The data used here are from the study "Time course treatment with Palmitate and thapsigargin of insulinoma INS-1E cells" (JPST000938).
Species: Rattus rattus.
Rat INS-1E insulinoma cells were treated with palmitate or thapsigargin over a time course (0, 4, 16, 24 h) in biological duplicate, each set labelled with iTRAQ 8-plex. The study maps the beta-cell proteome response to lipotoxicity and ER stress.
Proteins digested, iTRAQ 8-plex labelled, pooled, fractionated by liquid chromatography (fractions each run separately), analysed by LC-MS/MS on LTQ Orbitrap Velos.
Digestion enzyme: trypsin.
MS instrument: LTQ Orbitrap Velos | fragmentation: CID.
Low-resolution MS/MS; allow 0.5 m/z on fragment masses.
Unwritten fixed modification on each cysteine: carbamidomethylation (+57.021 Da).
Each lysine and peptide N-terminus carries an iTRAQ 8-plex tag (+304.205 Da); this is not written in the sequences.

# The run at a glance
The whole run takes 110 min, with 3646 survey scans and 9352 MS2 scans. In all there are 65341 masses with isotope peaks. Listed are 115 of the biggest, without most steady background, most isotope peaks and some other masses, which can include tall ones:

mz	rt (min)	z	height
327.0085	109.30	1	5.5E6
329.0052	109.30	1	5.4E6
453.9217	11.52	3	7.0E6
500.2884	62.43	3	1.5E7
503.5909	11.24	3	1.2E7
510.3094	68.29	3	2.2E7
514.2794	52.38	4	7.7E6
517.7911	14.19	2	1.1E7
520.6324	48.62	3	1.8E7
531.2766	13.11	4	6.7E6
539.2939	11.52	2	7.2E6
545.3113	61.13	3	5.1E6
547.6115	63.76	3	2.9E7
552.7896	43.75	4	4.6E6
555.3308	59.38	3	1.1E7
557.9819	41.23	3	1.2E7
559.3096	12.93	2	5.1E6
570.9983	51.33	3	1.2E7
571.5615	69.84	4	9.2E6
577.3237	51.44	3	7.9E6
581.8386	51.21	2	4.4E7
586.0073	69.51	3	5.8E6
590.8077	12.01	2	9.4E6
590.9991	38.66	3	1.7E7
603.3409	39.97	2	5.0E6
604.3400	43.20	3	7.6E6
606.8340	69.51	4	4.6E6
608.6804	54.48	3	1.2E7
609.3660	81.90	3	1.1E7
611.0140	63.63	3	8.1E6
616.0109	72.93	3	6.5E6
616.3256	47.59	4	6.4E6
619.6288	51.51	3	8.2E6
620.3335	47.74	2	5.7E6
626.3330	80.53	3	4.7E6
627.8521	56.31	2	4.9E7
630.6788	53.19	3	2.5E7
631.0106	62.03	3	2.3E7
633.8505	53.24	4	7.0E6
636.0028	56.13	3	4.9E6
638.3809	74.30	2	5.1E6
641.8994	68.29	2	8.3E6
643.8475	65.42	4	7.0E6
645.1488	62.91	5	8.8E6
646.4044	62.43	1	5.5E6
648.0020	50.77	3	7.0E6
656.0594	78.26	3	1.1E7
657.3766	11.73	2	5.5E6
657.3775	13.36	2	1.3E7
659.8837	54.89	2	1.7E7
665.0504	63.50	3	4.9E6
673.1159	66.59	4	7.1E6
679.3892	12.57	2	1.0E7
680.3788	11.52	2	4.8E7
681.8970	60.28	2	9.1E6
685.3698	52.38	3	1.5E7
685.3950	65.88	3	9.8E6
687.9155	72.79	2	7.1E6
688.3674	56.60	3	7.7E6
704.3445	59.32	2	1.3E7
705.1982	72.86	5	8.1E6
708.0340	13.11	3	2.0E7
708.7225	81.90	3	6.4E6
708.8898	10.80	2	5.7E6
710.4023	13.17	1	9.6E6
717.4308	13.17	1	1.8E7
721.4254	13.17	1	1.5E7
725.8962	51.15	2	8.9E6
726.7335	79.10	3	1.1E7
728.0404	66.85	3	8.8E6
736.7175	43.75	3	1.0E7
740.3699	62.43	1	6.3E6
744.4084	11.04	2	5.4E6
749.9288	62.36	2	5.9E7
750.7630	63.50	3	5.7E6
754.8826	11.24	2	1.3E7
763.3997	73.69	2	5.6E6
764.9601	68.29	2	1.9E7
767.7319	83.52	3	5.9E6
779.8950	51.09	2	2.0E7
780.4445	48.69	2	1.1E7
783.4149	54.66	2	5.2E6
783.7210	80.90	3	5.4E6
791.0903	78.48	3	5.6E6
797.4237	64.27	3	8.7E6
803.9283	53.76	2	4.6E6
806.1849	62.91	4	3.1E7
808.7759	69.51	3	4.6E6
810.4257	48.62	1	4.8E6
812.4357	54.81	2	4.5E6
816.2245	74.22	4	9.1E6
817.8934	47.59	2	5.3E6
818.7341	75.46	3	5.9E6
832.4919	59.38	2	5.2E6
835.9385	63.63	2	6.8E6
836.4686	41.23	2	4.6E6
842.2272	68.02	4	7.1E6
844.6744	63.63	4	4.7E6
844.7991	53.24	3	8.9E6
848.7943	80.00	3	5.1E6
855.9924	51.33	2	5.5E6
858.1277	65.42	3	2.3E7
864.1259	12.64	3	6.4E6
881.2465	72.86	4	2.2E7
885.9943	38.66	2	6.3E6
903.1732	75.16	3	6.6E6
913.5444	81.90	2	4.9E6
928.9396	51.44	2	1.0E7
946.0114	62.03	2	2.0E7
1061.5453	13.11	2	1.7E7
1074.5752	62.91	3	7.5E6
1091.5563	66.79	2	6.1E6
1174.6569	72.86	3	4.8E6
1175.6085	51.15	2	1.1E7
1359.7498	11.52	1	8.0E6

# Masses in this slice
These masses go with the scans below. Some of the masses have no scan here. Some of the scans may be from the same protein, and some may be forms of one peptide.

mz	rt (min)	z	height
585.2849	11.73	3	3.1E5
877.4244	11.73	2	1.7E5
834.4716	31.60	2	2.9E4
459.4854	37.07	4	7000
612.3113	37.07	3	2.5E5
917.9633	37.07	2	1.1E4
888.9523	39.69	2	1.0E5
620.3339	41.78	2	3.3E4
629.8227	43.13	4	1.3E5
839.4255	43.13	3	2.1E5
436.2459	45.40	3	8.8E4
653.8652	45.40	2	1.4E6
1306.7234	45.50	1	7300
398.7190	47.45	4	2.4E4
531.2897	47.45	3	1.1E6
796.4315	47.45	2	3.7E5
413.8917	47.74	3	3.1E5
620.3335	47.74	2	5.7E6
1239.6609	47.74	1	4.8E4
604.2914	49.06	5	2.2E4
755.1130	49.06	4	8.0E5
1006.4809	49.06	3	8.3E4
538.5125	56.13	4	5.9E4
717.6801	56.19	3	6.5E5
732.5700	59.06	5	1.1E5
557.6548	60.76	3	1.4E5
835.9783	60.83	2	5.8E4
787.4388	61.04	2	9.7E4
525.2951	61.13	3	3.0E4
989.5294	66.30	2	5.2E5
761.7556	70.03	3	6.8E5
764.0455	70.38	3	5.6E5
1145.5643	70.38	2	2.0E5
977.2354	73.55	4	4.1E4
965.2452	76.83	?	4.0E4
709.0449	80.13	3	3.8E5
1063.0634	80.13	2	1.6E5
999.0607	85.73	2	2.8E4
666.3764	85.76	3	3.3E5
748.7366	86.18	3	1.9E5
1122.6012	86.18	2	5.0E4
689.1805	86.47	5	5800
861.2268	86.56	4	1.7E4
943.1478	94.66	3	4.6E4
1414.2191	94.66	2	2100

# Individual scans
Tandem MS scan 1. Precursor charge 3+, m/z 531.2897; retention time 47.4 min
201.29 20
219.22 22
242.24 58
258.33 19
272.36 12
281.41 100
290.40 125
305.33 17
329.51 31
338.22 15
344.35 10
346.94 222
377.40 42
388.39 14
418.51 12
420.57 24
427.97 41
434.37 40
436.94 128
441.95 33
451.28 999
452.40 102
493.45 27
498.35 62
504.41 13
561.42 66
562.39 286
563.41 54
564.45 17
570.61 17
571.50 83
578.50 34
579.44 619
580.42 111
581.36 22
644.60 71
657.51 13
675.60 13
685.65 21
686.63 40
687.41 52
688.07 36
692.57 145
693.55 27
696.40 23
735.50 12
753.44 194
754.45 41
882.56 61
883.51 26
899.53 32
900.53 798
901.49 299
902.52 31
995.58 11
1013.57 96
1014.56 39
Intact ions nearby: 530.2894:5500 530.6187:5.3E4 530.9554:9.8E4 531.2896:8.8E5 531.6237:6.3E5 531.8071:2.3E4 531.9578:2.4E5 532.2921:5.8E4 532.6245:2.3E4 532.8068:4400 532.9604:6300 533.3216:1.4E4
Peptide candidates:
1) EM[+15.9949]DGFLQK - very high, 99%
Marked peaks: b5 (900.53) | y2 (579.44) | b5 isotope (901.49) | y2-NH3 or b7-H2O++ (562.39) | y3++ (346.94) | b4 (753.44) | y3 (692.57) | y2++ (290.40) | y2 isotope (580.42) | b6 (1013.57) | b7++ (571.50) | y2-H2O (561.42) | b5-H2O (882.56) | b4++ (377.40) | b4 isotope (754.45) | b6 isotope (1014.56) | b5-H2O++ (441.95) | y3 isotope (693.55) | b5-H2O isotope (883.51) | y4++ (420.57) | b3 (696.40)

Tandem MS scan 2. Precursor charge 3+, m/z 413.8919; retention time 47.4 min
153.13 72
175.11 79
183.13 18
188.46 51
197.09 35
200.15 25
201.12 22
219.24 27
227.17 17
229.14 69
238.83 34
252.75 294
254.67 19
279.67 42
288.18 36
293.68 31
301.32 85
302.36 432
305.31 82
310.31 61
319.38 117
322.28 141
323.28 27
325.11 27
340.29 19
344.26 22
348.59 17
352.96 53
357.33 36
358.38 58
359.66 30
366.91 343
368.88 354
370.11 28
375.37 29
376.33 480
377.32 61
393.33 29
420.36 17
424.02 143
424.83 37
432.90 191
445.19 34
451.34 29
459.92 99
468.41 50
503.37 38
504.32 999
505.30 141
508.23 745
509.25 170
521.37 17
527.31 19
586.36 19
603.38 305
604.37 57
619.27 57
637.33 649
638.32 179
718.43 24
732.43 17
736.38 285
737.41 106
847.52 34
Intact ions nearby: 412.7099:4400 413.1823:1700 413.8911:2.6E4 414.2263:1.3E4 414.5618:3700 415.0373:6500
Peptide candidates:
1) AQVEDAFR - very high, 99%
Marked peaks: b2 (504.32) | y4 (508.23) | y5 (637.33) | b1 (376.33) | b3++ (302.36) | y6++ (368.88) | b4++ (366.91) | b3 (603.38) | b2++ (252.75) | y6 (736.38) | y7++ (432.90) | y5 isotope (638.32) | y4 isotope (509.25) | y2 (322.28) | b2 isotope (505.30) | y5++ (319.38) | y6 isotope (737.41) | b6++ (459.92) | y1 (175.11) | b1 isotope (377.32) | y5-H2O (619.27) | b3 isotope (604.37) | y3++ (197.09) | b5 (847.52) | y3 (393.33) | b4 (732.43)

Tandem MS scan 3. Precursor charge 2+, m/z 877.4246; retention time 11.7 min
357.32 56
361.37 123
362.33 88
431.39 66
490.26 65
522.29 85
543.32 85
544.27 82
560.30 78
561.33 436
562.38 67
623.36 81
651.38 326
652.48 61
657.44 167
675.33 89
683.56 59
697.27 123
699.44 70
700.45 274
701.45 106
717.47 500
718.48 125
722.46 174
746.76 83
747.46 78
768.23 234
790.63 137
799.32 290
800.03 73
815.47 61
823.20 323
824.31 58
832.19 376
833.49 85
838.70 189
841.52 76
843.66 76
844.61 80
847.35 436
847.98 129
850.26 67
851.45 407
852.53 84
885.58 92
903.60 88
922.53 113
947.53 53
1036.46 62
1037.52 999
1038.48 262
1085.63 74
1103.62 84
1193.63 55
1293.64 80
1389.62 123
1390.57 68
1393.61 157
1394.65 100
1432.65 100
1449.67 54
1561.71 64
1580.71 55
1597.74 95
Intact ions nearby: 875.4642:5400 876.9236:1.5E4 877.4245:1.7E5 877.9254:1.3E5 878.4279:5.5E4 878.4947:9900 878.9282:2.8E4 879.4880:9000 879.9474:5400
Peptide candidates:
1) GCEAEADRAEVSR - very high, 99%
Marked peaks: b7 (1037.52) | y6 (717.47) | y5 (561.33) | b5 (851.45) | b3 (651.38) | y6-NH3 (700.45) | b7 isotope (1038.48) | b4 (722.46) | b10 (1393.61) | b12++ (790.63) | y6 isotope (718.48) | y3 (361.37) | b6 (922.53) | y6-NH3 isotope (701.45) | b10 isotope (1394.65) | y8-H2O (885.58) | b1 (362.33) | y8 (903.60) | b2 (522.29) | y5-H2O or y10-H2O++ (543.32) | b5-H2O (833.49) | b5 isotope (852.53) | y10 (1103.62) | a3 (623.36) | y10-H2O (1085.63) | y6-H2O (699.44) | y5 isotope (562.38) | y4 (490.26) | b12-H2O (1561.71) | y7-NH3 (815.47) | b3 isotope (652.48) | b8 (1193.63)

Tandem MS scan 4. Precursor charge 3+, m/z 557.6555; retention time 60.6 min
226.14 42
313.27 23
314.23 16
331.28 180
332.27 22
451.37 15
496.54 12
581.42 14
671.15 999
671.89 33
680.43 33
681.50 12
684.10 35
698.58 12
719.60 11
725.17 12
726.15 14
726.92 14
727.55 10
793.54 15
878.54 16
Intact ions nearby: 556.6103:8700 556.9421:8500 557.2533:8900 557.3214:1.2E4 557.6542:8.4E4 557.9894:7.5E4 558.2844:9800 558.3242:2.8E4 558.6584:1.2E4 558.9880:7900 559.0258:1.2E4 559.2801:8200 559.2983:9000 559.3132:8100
Peptide candidates:
1) FEVLDKPQS - very high, 99%
Marked peaks: b6++ (671.15) | y3 (331.28) | b3 (680.43) | y3-H2O (313.27) | y5 (878.54) | b4 (793.54) | b2 (581.42) | b3 isotope (681.50)

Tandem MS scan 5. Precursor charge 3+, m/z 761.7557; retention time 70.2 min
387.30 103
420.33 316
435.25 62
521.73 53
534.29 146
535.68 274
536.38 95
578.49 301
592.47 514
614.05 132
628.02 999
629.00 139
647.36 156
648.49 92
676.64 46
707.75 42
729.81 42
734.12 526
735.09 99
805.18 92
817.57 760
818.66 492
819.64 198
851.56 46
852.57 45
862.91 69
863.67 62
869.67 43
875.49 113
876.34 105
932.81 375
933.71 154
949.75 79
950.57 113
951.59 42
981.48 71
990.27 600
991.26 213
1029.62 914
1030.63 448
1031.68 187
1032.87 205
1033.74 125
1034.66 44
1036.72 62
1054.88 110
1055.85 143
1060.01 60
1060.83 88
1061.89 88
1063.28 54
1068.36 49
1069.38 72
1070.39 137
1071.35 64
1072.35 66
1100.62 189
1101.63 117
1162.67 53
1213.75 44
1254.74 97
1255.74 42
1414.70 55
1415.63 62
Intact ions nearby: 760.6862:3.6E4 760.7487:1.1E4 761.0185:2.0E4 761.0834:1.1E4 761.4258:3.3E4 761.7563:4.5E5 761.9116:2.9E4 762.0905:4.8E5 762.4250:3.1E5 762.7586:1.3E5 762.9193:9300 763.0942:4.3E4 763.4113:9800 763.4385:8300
Peptide candidates:
1) DKW[+31.9898]LAPDGLIFPDR - high, 90%
Marked peaks: b5++ (628.02) | y9 (1029.62) | y7 (817.57) | b7++ (734.12) | b4++ (592.47) | y7 isotope (818.66) | y9 isotope (1030.63) | y13++ (932.81) | b1 (420.33) | y10 (1100.62) | y5 (647.36) | y4 (534.29) | y10 isotope (1101.63) | b10++ (875.49) | y3 (387.30) | b5 (1254.74) | b6++ (676.64) | y11 (1213.75) | b5 isotope (1255.74)

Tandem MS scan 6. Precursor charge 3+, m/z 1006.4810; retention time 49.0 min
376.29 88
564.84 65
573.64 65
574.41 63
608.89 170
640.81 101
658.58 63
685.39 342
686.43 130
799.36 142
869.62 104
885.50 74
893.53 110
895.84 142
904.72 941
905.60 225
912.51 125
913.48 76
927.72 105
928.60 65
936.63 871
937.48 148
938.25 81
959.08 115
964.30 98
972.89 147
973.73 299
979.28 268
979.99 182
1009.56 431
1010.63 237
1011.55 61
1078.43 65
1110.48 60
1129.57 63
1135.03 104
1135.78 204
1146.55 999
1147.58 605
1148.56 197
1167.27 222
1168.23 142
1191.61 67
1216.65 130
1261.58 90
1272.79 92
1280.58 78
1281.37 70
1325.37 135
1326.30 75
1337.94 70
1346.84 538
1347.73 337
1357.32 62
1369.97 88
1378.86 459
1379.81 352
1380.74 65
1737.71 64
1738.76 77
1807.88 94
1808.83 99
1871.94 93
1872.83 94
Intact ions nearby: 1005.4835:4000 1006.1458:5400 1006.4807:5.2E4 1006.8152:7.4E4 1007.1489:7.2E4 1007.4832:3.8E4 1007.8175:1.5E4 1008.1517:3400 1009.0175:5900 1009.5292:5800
Peptide candidates:
1) ANM[+15.9949]GVSREDVTFEDHPLNPNPDSR - high, 90%
Marked peaks: y10 (1146.55) | b14++ (936.63) | y10 isotope (1147.58) | b22++ (1378.86) | y9 (1009.56) | y6 (685.39) | y9 isotope (1010.63) | b18++ (1167.27) | y7 (799.36) | y6 isotope (686.43) | y8 (912.51) | y15++ (869.62) | b9++ (640.81) | b14 isotope (1872.83) | b14 (1871.94) | b20++ (1272.79) | y11 (1261.58) | b1 (376.29) | b22-H2O++ (1369.97) | b9 (1280.58) | b13-H2O (1738.76) | y8 isotope (913.48) | y15 (1737.71) | y10-NH3 (1129.57) | b17++ (1110.48)

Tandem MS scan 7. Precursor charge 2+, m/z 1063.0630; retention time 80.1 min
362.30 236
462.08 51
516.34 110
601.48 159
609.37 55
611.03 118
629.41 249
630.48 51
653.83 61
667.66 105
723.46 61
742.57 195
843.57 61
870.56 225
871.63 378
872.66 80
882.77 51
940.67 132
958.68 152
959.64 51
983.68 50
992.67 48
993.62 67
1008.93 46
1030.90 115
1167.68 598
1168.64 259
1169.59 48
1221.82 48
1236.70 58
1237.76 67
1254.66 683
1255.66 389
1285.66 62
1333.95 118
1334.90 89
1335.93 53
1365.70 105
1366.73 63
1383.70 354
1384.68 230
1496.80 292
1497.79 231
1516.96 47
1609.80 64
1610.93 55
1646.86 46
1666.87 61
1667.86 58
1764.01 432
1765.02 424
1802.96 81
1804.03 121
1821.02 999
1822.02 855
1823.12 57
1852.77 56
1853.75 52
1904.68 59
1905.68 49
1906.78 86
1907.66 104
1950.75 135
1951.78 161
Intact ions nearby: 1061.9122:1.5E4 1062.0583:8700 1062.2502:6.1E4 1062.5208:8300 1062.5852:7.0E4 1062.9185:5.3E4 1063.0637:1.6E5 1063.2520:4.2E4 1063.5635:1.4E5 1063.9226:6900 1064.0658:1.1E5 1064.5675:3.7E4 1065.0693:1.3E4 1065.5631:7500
Peptide candidates:
1) GPGLLESPSIFNFTADR - very high, 99%
Marked peaks: y11 (1254.66) | y10 (1167.68) | y16 (1764.01) | y11 isotope (1255.66) | b6 (871.63) | y12 (1383.70) | y13 (1496.80) | y10 isotope (1168.64) | b4 (629.41) | b1 (362.30) | y13 isotope (1497.79) | y12 isotope (1384.68) | y7 (870.56) | b5 (742.57) | a4 (601.48) | b7 (958.68) | b7-H2O (940.67) | b3 (516.34) | y12-H2O (1365.70) | b6 isotope (872.66) | b10-H2O (1237.76) | y14 (1609.80) | a6 (843.57) | y6 (723.46) | y15 (1666.87) | y11-H2O (1236.70) | y15 isotope (1667.86) | y5 (609.37) | y14 isotope (1610.93) | y16++ (882.77) | b4 isotope (630.48) | b7 isotope (959.64) | y8 (983.68) | b12 (1516.96) | b13-NH3 (1646.86)

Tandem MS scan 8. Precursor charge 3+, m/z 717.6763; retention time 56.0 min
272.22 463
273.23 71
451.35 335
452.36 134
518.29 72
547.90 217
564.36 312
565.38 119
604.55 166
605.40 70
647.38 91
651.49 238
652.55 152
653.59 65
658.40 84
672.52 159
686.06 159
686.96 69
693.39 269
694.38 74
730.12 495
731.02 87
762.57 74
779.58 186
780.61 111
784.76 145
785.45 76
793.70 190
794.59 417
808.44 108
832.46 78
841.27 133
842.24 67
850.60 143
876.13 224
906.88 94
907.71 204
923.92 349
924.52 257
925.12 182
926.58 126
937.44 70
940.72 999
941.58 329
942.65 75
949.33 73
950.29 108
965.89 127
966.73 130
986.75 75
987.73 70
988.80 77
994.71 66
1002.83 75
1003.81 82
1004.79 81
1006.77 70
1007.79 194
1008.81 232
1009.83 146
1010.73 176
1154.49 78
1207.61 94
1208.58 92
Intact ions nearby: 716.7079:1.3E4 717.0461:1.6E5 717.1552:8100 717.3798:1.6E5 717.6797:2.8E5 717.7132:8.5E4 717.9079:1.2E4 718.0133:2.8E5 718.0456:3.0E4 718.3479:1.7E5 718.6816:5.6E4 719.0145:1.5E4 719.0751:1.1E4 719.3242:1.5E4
Peptide candidates:
1) FSYRENLEDEYEPR - high, 90%
Marked peaks: b12++ (940.72) | b9++ (730.12) | y2 (272.22) | b10++ (794.59) | y4 (564.36) | y5 (693.39) | b11++ (876.13) | b8++ (672.52) | y13++ (850.60) | y4 isotope (565.38) | y6 (808.44) | y10++ (647.38) | b10-H2O++ (785.45) | y5 isotope (694.38) | y7 (937.44)

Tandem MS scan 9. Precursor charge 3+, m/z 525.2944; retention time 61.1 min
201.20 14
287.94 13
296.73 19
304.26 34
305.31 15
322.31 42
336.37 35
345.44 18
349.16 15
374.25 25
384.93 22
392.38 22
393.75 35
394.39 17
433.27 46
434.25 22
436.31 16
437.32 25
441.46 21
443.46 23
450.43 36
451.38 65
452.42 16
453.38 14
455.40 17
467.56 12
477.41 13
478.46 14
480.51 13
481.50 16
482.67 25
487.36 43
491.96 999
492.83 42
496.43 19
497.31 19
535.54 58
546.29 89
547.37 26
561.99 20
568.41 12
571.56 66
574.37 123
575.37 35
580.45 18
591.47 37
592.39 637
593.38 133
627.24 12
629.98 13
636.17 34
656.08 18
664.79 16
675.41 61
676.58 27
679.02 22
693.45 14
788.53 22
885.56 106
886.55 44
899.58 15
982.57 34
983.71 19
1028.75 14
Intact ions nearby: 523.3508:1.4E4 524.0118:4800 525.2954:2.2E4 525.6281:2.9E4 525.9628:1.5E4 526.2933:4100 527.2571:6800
Peptide candidates:
1) SLSPPLELEER - very high, 99%
Marked peaks: y8++ (491.96) | b3 (592.39) | b3 isotope (593.38) | b3-H2O (574.37) | y7 (885.56) | y4 (546.29) | b8++ (571.56) | y5 (675.41) | y9++ (535.54) | y3 (433.27) | y7 isotope (886.55) | b2-H2O (487.36) | b6++ (450.43) | b5++ (393.75) | b3-H2O isotope (575.37) | b9++ (636.17) | y8 (982.57) | y2 (304.26) | y5 isotope (676.58) | y4 isotope (547.37) | y7++ (443.46) | y6 (788.53) | b1 (392.38) | b5-H2O++ (384.93) | b6-H2O++ (441.46) | y8 isotope (983.71) | b6 (899.58)

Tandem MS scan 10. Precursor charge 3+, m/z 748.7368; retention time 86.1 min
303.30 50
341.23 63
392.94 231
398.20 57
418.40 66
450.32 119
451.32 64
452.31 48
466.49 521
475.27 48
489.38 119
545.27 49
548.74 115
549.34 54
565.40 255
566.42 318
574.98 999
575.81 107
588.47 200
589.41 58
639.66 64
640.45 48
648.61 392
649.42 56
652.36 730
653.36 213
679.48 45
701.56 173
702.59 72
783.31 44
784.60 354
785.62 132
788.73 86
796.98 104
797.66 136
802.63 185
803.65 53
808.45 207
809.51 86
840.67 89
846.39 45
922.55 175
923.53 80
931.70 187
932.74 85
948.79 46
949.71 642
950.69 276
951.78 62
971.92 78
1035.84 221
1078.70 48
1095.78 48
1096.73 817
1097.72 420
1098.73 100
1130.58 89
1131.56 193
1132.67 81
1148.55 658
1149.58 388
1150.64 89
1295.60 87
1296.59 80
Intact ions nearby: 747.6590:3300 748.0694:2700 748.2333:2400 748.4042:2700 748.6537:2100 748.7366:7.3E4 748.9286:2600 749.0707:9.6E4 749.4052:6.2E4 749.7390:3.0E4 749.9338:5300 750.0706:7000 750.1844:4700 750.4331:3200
Peptide candidates:
1) IAVLTFFPENGVSDFQR - very high, 99%
Marked peaks: y10++ (574.98) | b7 (1096.73) | y5 (652.36) | y10 (1148.55) | b6 (949.71) | b7 isotope (1097.72) | y11++ (648.61) | y10 isotope (1149.58) | b5-H2O (784.60) | b6 isotope (950.69) | y4 (565.40) | b16++ (1035.84) | y5 isotope (653.36) | y7 (808.45) | b3 (588.47) | y10-NH3 (1131.56) | b6-H2O (931.70) | b5 (802.63) | y8 (922.55) | b4 (701.56) | b5-H2O isotope (785.62) | y3 (450.32) | b2 (489.38) | b12++ (796.98) | y10-H2O (1130.58) | b13++ (840.67) | y11 (1295.60) | y7 isotope (809.51) | b6-H2O isotope (932.74) | y10-NH3 isotope (1132.67) | y11 isotope (1296.59) | y8 isotope (923.53) | b4 isotope (702.59) | b1 (418.40) | b3 isotope (589.41) | b5 isotope (803.65) | y2 (303.30) | b7-H2O (1078.70)

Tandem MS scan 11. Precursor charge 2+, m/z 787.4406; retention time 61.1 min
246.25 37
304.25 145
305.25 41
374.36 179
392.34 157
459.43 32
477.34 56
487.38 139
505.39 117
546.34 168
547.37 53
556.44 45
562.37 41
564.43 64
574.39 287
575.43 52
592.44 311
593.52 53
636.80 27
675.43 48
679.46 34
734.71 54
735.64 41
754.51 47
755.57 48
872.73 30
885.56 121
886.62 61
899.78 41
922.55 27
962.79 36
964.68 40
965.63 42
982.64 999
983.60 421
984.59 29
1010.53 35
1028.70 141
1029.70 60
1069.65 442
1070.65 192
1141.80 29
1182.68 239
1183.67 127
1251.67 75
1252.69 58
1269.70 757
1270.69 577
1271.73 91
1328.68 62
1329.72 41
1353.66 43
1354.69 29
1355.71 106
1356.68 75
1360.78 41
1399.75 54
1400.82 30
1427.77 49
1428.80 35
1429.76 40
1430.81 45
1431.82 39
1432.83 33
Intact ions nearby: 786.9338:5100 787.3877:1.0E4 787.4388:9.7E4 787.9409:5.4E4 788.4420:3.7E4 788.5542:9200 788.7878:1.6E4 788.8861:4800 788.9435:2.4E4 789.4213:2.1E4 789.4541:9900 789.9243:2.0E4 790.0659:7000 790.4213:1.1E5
The same neutral mass as scan 9, at another charge and at about the same time. Shared peaks include that scan's b1, b3, b6, y2, y4, y5, y7 and y8.
Peptide candidates:
1) SLSPPLELEER - very high, 99%
Marked peaks: y8 (982.64) | y9 (1069.65) | y8 isotope (983.60) | b3 (592.44) | b3-H2O (574.39) | y10 (1182.68) | y9 isotope (1070.65) | y4 (546.34) | b1 (392.34) | y2 (304.25) | b7 (1028.70) | b2-H2O (487.38) | y10 isotope (1183.67) | y7 (885.56) | b2 (505.39) | a3 (564.43) | y7 isotope (886.62) | b7 isotope (1029.70) | a2 (477.34) | b10 (1399.75) | y4 isotope (547.37) | b3 isotope (593.52) | y5 (675.43) | y8-NH3 (965.63) | b6 (899.78) | y8-H2O (964.68) | b10 isotope (1400.82) | b8 (1141.80)

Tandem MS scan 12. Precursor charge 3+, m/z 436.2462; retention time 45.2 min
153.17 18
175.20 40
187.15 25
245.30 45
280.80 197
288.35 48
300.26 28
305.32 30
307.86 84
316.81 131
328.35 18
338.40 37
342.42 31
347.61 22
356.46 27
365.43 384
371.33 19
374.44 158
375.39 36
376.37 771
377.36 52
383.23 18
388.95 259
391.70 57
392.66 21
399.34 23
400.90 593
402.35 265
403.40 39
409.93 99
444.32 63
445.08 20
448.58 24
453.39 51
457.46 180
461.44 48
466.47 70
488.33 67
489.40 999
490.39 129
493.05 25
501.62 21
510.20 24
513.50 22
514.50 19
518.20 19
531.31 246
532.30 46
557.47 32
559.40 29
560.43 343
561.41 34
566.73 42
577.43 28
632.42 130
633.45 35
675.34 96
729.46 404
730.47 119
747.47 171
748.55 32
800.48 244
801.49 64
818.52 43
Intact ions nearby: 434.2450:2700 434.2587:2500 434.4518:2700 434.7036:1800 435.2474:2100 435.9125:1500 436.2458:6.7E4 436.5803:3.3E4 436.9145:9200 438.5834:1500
Peptide candidates:
1) ALADTENLR - very high, 99%
Marked peaks: b2 (489.40) | b1 (376.37) | y7-H2O++ (400.90) | y6-H2O++ (365.43) | b3 (560.43) | y3 (402.35) | b5++ (388.95) | y4 (531.31) | y7-H2O (800.48) | b3++ (280.80) | y8-H2O++ (457.46) | y6 (747.47) | y6++ (374.44) | y5++ (316.81) | y5 (632.42) | b2 isotope (490.39) | y7++ (409.93) | b4 (675.34) | y5-H2O++ (307.86) | y8++ (466.47) | b1 isotope (377.36) | b6++ (453.39) | a2 (461.44) | y2 (288.35) | y4 isotope (532.30) | y7 (818.52) | y1 (175.20) | y3 isotope (403.40) | b4++ (338.40) | y5 isotope (633.45) | b3 isotope (561.41) | y6 isotope (748.55)

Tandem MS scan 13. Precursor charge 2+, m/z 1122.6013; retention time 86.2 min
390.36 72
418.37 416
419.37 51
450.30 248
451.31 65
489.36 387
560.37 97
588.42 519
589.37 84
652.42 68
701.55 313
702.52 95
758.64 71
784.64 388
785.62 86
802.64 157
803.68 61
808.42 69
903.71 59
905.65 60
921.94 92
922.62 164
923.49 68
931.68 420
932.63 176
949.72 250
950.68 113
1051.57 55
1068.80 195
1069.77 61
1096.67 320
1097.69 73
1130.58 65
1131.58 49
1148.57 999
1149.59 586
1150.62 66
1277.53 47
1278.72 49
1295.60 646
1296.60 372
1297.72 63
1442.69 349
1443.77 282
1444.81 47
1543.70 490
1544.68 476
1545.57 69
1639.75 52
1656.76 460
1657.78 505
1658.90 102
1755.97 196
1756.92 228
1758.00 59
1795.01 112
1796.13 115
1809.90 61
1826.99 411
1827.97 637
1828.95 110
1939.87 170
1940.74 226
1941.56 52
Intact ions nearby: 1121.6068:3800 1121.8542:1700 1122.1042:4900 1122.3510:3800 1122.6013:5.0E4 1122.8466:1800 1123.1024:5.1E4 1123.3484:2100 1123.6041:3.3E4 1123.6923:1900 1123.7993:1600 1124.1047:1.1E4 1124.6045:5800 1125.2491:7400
The same neutral mass as scan 10, at another charge and at about the same time. The peaks in common include scan 10's b6, b7, y3, y5, y7, y8, y10 and y11.
Peptide candidates:
1) IAVLTFFPENGVSDFQR - very high, 99%
Marked peaks: y10 (1148.57) | y11 (1295.60) | y10 isotope (1149.59) | b3 (588.42) | y14 isotope (1657.78) | y13 (1543.70) | y13 isotope (1544.68) | y14 (1656.76) | b6-H2O (931.68) | b1 (418.37) | y16 (1826.99) | b5-H2O (784.64) | b2 (489.36) | y11 isotope (1296.60) | y12 (1442.69) | b7 (1096.67) | b4 (701.55) | y12 isotope (1443.77) | b6 (949.72) | y3 (450.30) | y15 isotope (1756.92) | y15 (1755.97) | a7 (1068.80) | b6-H2O isotope (932.63) | y8 (922.62) | b5 (802.64) | b14 isotope (1796.13) | b6 isotope (950.68) | b14 (1795.01) | a3 (560.37) | b4 isotope (702.52) | b5-H2O isotope (785.62) | b3 isotope (589.37) | b7 isotope (1097.69) | a1 (390.36) | y7 (808.42) | y5 (652.42) | y8 isotope (923.49) | y10-H2O (1130.58) | y3 isotope (451.31) | y16-NH3 (1809.90) | b5 isotope (803.68) | y9 (1051.57) | y14-NH3 (1639.75) | b1 isotope (419.37) | y11-NH3 (1278.72) | y11-H2O (1277.53)

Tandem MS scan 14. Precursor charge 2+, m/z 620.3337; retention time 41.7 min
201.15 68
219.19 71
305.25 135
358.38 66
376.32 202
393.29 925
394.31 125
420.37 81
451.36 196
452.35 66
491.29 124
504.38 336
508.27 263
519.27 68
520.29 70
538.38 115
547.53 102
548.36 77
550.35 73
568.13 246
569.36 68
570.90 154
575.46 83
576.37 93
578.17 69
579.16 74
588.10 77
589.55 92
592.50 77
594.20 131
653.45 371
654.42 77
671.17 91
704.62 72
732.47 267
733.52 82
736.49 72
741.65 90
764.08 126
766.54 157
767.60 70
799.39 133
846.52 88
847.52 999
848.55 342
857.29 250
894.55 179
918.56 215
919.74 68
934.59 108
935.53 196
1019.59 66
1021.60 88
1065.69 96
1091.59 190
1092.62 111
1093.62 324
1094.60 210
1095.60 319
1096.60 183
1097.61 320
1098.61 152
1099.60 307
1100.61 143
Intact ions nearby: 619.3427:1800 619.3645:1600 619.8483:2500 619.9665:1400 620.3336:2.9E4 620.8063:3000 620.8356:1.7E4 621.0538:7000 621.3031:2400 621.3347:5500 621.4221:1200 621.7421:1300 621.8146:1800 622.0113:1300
The same neutral mass as scan 2, in a different charge state, but 6 min earlier. Shared peaks include scan 2's b1, b2, b4, b5, y3, y4 and y6.
Peptide candidates:
1) AQVEDAFR - very high, 99%
Marked peaks: b5 (847.52) | y3 (393.29) | b5 isotope (848.55) | b2 (504.38) | b4 (732.47) | y4 (508.27) | b6 (918.56) | b1 (376.32) | y2-NH3 (305.25) | y3 isotope (394.31) | y4-NH3 (491.29) | b7 (1065.69) | y7-H2O (846.52) | a3 (575.46) | b4 isotope (733.52) | y6 (736.49) | b6 isotope (919.74)

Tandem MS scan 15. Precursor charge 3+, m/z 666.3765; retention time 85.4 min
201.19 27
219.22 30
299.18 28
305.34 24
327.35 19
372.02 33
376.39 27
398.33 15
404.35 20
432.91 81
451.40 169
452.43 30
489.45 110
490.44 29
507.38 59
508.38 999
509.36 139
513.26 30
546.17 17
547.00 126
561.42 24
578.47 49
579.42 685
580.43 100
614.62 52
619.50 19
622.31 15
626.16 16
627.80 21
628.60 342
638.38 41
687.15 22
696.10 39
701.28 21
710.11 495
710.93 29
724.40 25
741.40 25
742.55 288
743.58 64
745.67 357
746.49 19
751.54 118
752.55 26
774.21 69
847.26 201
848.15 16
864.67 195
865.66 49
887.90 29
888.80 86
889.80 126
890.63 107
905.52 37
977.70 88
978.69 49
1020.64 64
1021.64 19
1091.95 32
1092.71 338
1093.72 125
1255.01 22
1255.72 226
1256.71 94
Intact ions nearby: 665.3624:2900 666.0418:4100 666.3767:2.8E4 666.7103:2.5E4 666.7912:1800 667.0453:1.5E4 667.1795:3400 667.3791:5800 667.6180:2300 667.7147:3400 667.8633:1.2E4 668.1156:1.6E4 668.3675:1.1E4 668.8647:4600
Peptide candidates:
1) GFELLLDYYAGK - very high, 99%
Marked peaks: y2 (508.38) | y3 (579.42) | b9++ (710.11) | b10++ (745.67) | b8++ (628.60) | b7 (1092.71) | y4 (742.55) | b8 (1255.72) | b5 (864.67) | y1 (451.40) | b7++ (547.00) | b7 isotope (1093.72) | b4 (751.54) | b6++ (489.45) | y3 isotope (580.43) | b8 isotope (1256.71) | b6 (977.70) | b5++ (432.91) | b11++ (774.21) | y4 isotope (743.58) | y6 (1020.64) | b6 isotope (978.69) | b5 isotope (865.66) | b3 (638.38) | y5 (905.52) | y4++ (372.02) | y1 isotope (452.43) | b4 isotope (752.55) | y3-H2O (561.42) | y6 isotope (1021.64)

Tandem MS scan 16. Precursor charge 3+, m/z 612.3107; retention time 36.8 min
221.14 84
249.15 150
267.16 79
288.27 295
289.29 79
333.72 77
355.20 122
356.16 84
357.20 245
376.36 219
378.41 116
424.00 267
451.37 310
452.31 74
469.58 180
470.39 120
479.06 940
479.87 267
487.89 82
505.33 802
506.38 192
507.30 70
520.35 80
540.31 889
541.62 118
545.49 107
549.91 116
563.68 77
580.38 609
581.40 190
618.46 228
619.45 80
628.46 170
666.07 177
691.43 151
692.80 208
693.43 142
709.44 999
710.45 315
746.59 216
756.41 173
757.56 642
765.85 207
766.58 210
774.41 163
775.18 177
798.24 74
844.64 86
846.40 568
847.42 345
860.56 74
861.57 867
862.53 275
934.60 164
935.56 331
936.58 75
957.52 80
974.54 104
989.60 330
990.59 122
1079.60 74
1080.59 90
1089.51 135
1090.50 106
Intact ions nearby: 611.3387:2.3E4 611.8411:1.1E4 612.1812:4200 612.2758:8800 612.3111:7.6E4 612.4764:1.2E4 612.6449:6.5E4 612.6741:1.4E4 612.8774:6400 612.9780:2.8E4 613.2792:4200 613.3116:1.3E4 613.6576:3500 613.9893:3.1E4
Peptide candidates:
1) AEIQDQHEEYIR - very high, 99%
Marked peaks: y5 (709.44) | b5 (861.57) | b2 (505.33) | y4 (580.38) | y6 (846.40) | y6 isotope (847.42) | b6 (989.60) | y5 isotope (710.45) | y3 (451.37) | y2 (288.27) | b5 isotope (862.53) | y6++ (424.00) | b3 (618.46) | b1 (376.36) | b4 (746.59) | b9++ (692.80) | b2 isotope (506.38) | y4 isotope (581.40) | y10++ (666.07) | b8++ (628.46) | b10++ (774.41) | y5-H2O (691.43) | y8 (1089.51) | b6 isotope (990.59) | y8++ (545.49) | y8 isotope (1090.50) | y7 (974.54) | y7++ (487.89) | y7-NH3 (957.52) | b7++ (563.68) | y3 isotope (452.31)

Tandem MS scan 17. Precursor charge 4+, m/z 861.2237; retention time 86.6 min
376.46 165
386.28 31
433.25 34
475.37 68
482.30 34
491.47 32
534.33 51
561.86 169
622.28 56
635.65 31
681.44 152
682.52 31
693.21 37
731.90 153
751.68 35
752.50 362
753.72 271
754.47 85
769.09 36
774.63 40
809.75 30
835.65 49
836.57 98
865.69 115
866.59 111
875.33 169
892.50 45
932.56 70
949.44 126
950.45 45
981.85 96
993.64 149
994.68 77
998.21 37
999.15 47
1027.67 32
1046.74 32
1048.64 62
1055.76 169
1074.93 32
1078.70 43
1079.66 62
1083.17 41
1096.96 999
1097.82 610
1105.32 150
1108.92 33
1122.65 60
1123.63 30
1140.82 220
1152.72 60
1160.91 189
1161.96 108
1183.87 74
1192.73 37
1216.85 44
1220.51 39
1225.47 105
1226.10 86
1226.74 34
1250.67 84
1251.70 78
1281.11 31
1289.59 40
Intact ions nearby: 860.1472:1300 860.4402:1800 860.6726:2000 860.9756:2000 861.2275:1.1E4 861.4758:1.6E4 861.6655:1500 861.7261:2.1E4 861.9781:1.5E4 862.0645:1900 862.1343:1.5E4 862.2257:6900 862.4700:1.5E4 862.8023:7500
Peptide candidates:
1) ASAFALQEQPVVNAVIDDATKEVVYR - very high, 99%
Marked peaks: y17++ (1096.96) | b5 (752.50) | y18++ (1160.91) | b8++ (561.86) | b1 (376.46) | y17+++ (731.90) | b4 (681.44) | b7 (993.64) | y14++ (949.44) | b6 (865.69) | y19++ (1225.47) | b9 (1250.67) | b9 isotope (1251.70) | b7 isotope (994.68) | y6-H2O (1079.66) | b3 (534.33) | b4 isotope (682.52)

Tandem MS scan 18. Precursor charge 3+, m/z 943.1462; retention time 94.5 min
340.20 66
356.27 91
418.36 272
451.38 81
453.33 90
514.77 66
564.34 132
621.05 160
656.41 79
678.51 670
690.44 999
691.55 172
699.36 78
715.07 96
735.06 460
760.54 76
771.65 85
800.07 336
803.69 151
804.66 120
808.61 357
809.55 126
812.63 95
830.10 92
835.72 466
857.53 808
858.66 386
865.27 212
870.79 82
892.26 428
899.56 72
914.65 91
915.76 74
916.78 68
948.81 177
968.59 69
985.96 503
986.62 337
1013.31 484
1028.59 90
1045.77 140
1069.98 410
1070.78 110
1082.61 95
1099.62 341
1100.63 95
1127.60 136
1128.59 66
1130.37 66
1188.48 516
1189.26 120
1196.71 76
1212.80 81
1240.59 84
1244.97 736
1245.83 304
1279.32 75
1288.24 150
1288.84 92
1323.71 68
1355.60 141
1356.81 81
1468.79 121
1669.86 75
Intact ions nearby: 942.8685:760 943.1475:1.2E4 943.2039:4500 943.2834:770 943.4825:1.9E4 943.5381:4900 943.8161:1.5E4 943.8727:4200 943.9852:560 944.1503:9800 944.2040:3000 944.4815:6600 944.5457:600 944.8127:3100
Peptide candidates:
1) ISSCM[+15.9949]EVLDLFLNQPHAVLSSF - very high, 99%
Marked peaks: y8 (857.53) | b19++ (1244.97) | b9++ (678.51) | b18++ (1188.48) | b14++ (985.96) | b10++ (735.06) | y8 isotope (858.66) | b11++ (808.61) | y10 (1099.62) | b1 (418.36) | b12++ (865.27) | b8++ (621.05) | b20++ (1288.24) | b9 (1355.60) | b7 (1127.60) | a3 or b7++ (564.34) | b10 (1468.79) | y10-NH3 (1082.61) | y10 isotope (1100.63) | b6 (1028.59) | y4 (453.33) | b8 (1240.59) | y11 (1212.80) | y21-H2O++ (1196.71) | y7 (760.54) | b20-H2O++ (1279.32) | b5 (899.56) | y9-NH3 (968.59) | b7 isotope (1128.59) | y3 (340.20) | b6++ (514.77)

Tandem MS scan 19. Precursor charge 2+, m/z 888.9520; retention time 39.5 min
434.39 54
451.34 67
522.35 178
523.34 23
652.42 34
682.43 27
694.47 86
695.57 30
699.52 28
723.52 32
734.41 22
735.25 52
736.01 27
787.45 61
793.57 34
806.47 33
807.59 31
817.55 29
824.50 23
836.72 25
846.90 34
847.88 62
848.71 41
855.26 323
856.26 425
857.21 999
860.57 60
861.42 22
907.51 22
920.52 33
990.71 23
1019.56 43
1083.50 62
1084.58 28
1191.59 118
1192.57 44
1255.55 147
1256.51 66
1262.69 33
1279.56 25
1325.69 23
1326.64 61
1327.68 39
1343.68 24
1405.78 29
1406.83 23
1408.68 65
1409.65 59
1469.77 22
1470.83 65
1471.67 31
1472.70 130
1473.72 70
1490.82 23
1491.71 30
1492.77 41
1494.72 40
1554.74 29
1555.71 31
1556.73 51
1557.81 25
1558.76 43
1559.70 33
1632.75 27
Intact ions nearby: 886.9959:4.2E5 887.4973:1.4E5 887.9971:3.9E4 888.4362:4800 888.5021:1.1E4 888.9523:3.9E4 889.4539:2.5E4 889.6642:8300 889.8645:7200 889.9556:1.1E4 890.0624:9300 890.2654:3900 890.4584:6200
Peptide candidates:
1) EW[+31.9898]AM[+15.9949]NVGDAK - low, 40%
Marked peaks: y2 (522.35) | b8 (1255.55) | y4 (694.47) | y1 (451.34) | b8 isotope (1256.51) | b6 (1083.50) | b2 (652.42) | y5 (793.57) | b3 (723.52) | y4 isotope (695.57) | b6 isotope (1084.58) | y9 (1343.68) | y9-H2O (1325.69) | y2 isotope (523.34) | y6 (907.51)

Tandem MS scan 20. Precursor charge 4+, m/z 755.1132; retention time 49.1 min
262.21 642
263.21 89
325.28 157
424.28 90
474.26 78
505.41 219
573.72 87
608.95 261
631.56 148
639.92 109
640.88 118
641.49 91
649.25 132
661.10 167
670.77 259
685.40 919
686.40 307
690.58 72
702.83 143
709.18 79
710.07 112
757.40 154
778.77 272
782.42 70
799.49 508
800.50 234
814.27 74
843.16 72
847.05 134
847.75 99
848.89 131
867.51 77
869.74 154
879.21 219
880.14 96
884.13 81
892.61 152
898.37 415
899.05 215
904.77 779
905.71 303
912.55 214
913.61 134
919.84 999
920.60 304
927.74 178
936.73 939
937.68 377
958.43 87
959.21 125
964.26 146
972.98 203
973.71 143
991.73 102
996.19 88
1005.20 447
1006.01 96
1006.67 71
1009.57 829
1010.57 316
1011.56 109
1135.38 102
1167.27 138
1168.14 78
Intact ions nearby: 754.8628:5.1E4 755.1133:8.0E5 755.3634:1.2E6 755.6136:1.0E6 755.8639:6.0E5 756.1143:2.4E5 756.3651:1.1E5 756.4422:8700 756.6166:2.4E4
Same neutral mass as scan 6, in a different charge state and at about the same time. The peaks in common include scan 6's b9++, b14++, b18++, y6, y7, y8, y9 and y15++.
Peptide candidates:
1) ANM[+15.9949]GVSREDVTFEDHPLNPNPDSR - very high, 99%
Marked peaks: b22+++ (919.84) | b14++ (936.73) | y6 (685.40) | y9 (1009.57) | y2 (262.21) | y7 (799.49) | b15++ (1005.20) | y9 isotope (1010.57) | y6 isotope (686.40) | b18+++ (778.77) | y7 isotope (800.50) | y9++ (505.41) | b13++ (879.21) | y8 (912.55) | y15++ (869.74) | y11++ (631.56) | b18++ (1167.27) | y8 isotope (913.61) | b9++ (640.88) | y17++ (991.73) | b15-H2O++ (996.19) | y4 (474.26) | b12++ (814.27) | b10++ (690.58) | y7-NH3 (782.42)

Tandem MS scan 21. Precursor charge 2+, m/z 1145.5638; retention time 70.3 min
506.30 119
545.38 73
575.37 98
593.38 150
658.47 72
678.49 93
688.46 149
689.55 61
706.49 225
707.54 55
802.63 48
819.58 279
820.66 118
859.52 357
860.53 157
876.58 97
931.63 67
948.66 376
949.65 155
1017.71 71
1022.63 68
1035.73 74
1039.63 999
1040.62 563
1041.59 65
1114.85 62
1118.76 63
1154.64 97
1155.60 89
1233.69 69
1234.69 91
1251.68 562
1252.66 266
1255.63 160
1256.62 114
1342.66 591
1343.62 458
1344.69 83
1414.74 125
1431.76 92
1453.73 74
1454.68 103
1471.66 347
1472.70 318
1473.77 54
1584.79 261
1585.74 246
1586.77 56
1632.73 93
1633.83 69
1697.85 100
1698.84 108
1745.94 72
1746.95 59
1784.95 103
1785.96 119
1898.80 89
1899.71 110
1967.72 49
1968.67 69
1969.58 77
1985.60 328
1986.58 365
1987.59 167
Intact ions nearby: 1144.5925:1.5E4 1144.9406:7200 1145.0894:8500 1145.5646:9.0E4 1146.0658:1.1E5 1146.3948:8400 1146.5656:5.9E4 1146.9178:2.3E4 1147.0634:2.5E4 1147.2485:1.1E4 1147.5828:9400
Peptide candidates:
1) SNSLLESTDYW[+31.9898]LQNQR - high, 90%
Marked peaks: y7 (1039.63) | y10 (1342.66) | y7 isotope (1040.62) | b9 (1251.68) | y10 isotope (1343.62) | b6 (948.66) | y11 (1471.66) | y11 isotope (1472.70) | b5 (819.58) | b9 isotope (1252.66) | y12 (1584.79) | y12 isotope (1585.74) | b4 (706.49) | y9 (1255.63) | b6 isotope (949.65) | b3 (593.38) | b4-H2O (688.46) | b10 (1414.74) | b2 (506.30) | y14 isotope (1785.96) | b5 isotope (820.66) | y9 isotope (1256.62) | y15 isotope (1899.71) | y13 isotope (1698.84) | y14 (1784.95) | y11-NH3 (1454.68) | y13 (1697.85) | b3-H2O (575.37) | y6 (876.58) | y8 (1154.64) | a4 (678.49) | b11 (1632.73) | b9-NH3 (1234.69) | y8 isotope (1155.60) | y15 (1898.80) | b7 (1035.73) | y11-H2O (1453.73) | y4 (545.38) | b12 (1745.94) | y5 (658.47) | b7-H2O (1017.71) | b11 isotope (1633.83) | b9-H2O (1233.69) | y7-NH3 (1022.63) | b6-NH3 (931.63) | b8-H2O (1118.76) | b12 isotope (1746.95) | b4 isotope (707.54) | b5-NH3 (802.63)

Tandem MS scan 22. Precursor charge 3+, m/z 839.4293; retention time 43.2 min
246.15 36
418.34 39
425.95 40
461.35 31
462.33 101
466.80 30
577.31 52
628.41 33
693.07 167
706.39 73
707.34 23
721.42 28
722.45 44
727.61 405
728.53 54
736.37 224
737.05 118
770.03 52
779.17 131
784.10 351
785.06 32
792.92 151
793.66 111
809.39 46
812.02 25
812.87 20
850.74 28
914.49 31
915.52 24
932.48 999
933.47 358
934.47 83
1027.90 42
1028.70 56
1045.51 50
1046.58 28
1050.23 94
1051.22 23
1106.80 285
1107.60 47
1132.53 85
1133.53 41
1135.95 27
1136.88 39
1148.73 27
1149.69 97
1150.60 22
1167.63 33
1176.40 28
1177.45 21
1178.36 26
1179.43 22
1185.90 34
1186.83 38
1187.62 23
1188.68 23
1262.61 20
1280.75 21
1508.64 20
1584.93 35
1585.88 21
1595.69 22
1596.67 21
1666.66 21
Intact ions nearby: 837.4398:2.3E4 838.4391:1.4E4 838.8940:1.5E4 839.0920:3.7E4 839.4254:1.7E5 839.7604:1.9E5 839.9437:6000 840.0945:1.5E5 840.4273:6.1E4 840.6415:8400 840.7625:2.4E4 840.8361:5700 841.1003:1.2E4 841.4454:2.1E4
Peptide candidates:
1) LKASSCESIPEEDSEAR - very high, 99%
Marked peaks: y8 (932.48) | b8-H2O++ (727.61) | y8 isotope (933.47) | b9-H2O++ (784.10) | b8++ (736.37) | b7++ (693.07) | b9++ (792.92) | y4 (462.33) | y16++ (1050.23) | y10 (1132.53) | y6 (706.39) | y5 (577.31) | y9 (1045.51) | y10 isotope (1133.53) | b2++ (425.95) | b1 (418.34) | y2 (246.15) | b9 (1584.93) | b6++ (628.41) | b3++ (461.35) | y8-H2O (914.49) | y8++ (466.80) | y9 isotope (1046.58) | b2 (850.74) | y6 isotope (707.34) | y14 (1595.69) | b9 isotope (1585.88) | y15 (1666.66) | y14 isotope (1596.67) | y13 (1508.64)

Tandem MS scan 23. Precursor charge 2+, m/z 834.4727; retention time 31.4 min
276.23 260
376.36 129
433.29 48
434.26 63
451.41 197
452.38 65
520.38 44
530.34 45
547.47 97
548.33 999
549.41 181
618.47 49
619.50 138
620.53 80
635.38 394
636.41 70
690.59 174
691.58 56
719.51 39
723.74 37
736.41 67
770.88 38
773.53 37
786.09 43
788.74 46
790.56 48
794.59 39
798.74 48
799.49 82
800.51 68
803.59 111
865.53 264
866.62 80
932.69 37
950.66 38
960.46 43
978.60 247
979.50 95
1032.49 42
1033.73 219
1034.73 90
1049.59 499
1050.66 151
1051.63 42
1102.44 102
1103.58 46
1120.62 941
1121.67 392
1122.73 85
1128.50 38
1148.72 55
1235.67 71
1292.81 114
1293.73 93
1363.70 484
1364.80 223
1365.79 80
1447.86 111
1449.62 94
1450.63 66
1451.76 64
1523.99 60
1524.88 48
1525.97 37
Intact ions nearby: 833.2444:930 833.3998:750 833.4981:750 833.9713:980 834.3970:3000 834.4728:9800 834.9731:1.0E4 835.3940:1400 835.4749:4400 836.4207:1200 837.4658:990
Peptide candidates:
1) AGSDTELAAPK - very high, 99%
Marked peaks: y2 (548.33) | b9 (1120.62) | b8 (1049.59) | b4 (635.38) | b9 isotope (1121.67) | b6 (865.53) | b7 (978.60) | y7 (1033.73) | y1 (451.41) | y2 isotope (549.41) | y4 (690.59) | b8 isotope (1050.66) | y3 (619.50) | b1 (376.36) | y10 (1292.81) | y5 (803.59) | b7 isotope (979.50) | y10 isotope (1293.73) | y7 isotope (1034.73) | b6 isotope (866.62) | y9 (1235.67) | b4 isotope (636.41) | b5 (736.41) | y1 isotope (452.38) | y4 isotope (691.58) | y8 (1148.72) | b2 (433.29) | b3 (520.38) | a7 (950.66) | y6 (932.69)

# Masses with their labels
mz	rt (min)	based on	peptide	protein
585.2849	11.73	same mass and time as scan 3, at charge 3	GCEAEADRAEVSR	Rrp12
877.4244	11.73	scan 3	GCEAEADRAEVSR	Rrp12
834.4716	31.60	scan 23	AGSDTELAAPK	Fasn
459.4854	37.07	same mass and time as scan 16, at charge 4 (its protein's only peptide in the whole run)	AEIQDQHEEYIR	Kif3c (rests on one peptide)
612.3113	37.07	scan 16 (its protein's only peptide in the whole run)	AEIQDQHEEYIR	Kif3c (rests on one peptide)
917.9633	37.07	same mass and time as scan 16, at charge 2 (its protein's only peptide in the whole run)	AEIQDQHEEYIR	Kif3c (rests on one peptide)
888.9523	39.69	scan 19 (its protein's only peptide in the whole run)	EW[+31.9898]AM[+15.9949]NVGDAK (only a guess)	Comt, if the peptide is right (rests on one peptide)
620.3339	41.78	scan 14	AQVEDAFR	Fasn
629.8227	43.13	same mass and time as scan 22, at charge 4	LKASSCESIPEEDSEAR	Sphkap
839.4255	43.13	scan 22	LKASSCESIPEEDSEAR	Sphkap
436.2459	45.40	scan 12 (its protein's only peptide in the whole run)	ALADTENLR	Grpel1 (rests on one peptide)
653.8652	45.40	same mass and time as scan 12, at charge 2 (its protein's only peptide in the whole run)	ALADTENLR	Grpel1 (rests on one peptide)
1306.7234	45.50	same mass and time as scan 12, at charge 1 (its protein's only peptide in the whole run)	ALADTENLR	Grpel1 (rests on one peptide)
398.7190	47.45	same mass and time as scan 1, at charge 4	EM[+15.9949]DGFLQK	Pmm2
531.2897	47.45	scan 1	EM[+15.9949]DGFLQK	Pmm2
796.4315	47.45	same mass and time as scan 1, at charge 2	EM[+15.9949]DGFLQK	Pmm2
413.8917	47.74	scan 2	AQVEDAFR	Fasn
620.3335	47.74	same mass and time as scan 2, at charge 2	AQVEDAFR	Fasn
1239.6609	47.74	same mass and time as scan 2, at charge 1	AQVEDAFR	Fasn
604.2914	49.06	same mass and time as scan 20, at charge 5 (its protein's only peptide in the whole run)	ANM[+15.9949]GVSREDVTFEDHPLNPNPDSR	Tbc1d13 (rests on one peptide)
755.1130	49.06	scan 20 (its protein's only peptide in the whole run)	ANM[+15.9949]GVSREDVTFEDHPLNPNPDSR	Tbc1d13 (rests on one peptide)
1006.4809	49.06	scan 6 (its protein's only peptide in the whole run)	ANM[+15.9949]GVSREDVTFEDHPLNPNPDSR	Tbc1d13 (rests on one peptide)
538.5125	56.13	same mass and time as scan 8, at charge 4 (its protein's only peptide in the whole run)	FSYRENLEDEYEPR	Prim2 (rests on one peptide)
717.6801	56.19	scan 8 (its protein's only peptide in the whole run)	FSYRENLEDEYEPR	Prim2 (rests on one peptide)
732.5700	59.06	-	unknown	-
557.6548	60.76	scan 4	FEVLDKPQS	Atp5pf
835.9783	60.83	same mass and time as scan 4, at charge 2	FEVLDKPQS	Atp5pf
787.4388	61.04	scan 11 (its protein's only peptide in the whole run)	SLSPPLELEER	Tsc2 (rests on one peptide)
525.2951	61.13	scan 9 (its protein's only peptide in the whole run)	SLSPPLELEER	Tsc2 (rests on one peptide)
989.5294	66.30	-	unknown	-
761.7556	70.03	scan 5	DKW[+31.9898]LAPDGLIFPDR	Prmt1
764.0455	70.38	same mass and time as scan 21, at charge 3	SNSLLESTDYW[+31.9898]LQNQR	Sphkap
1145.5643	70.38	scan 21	SNSLLESTDYW[+31.9898]LQNQR	Sphkap
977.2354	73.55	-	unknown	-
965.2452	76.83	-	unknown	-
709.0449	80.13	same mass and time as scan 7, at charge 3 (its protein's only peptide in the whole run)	GPGLLESPSIFNFTADR	Larp4b (rests on one peptide)
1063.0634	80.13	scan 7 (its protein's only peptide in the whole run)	GPGLLESPSIFNFTADR	Larp4b (rests on one peptide)
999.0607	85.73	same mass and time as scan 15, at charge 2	GFELLLDYYAGK	Sphkap
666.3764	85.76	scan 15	GFELLLDYYAGK	Sphkap
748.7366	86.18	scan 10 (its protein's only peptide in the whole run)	IAVLTFFPENGVSDFQR	Thnsl1 (rests on one peptide)
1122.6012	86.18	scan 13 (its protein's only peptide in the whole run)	IAVLTFFPENGVSDFQR	Thnsl1 (rests on one peptide)
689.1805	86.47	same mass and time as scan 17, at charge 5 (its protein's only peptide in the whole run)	ASAFALQEQPVVNAVIDDATKEVVYR	Dlst (rests on one peptide)
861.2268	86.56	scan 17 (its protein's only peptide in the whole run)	ASAFALQEQPVVNAVIDDATKEVVYR	Dlst (rests on one peptide)
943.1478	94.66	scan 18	ISSCM[+15.9949]EVLDLFLNQPHAVLSSF	Fasn
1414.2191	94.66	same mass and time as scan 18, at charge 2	ISSCM[+15.9949]EVLDLFLNQPHAVLSSF	Fasn

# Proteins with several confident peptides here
- Scans 2, 14, 18 and 23: 3 peptides of Fatty acid synthase (Fasn, P12785, Rattus norvegicus). These scans cover residues 1828-1835, 2082-2103 and 2189-2199 of its 2505 residues.
- Scans 15, 21 and 22: 3 peptides of A-kinase anchor protein SPHKAP (Sphkap, P0C6C0, Rattus norvegicus). These scans cover residues 48-63, 1059-1075 and 1124-1135 of its 1683 residues.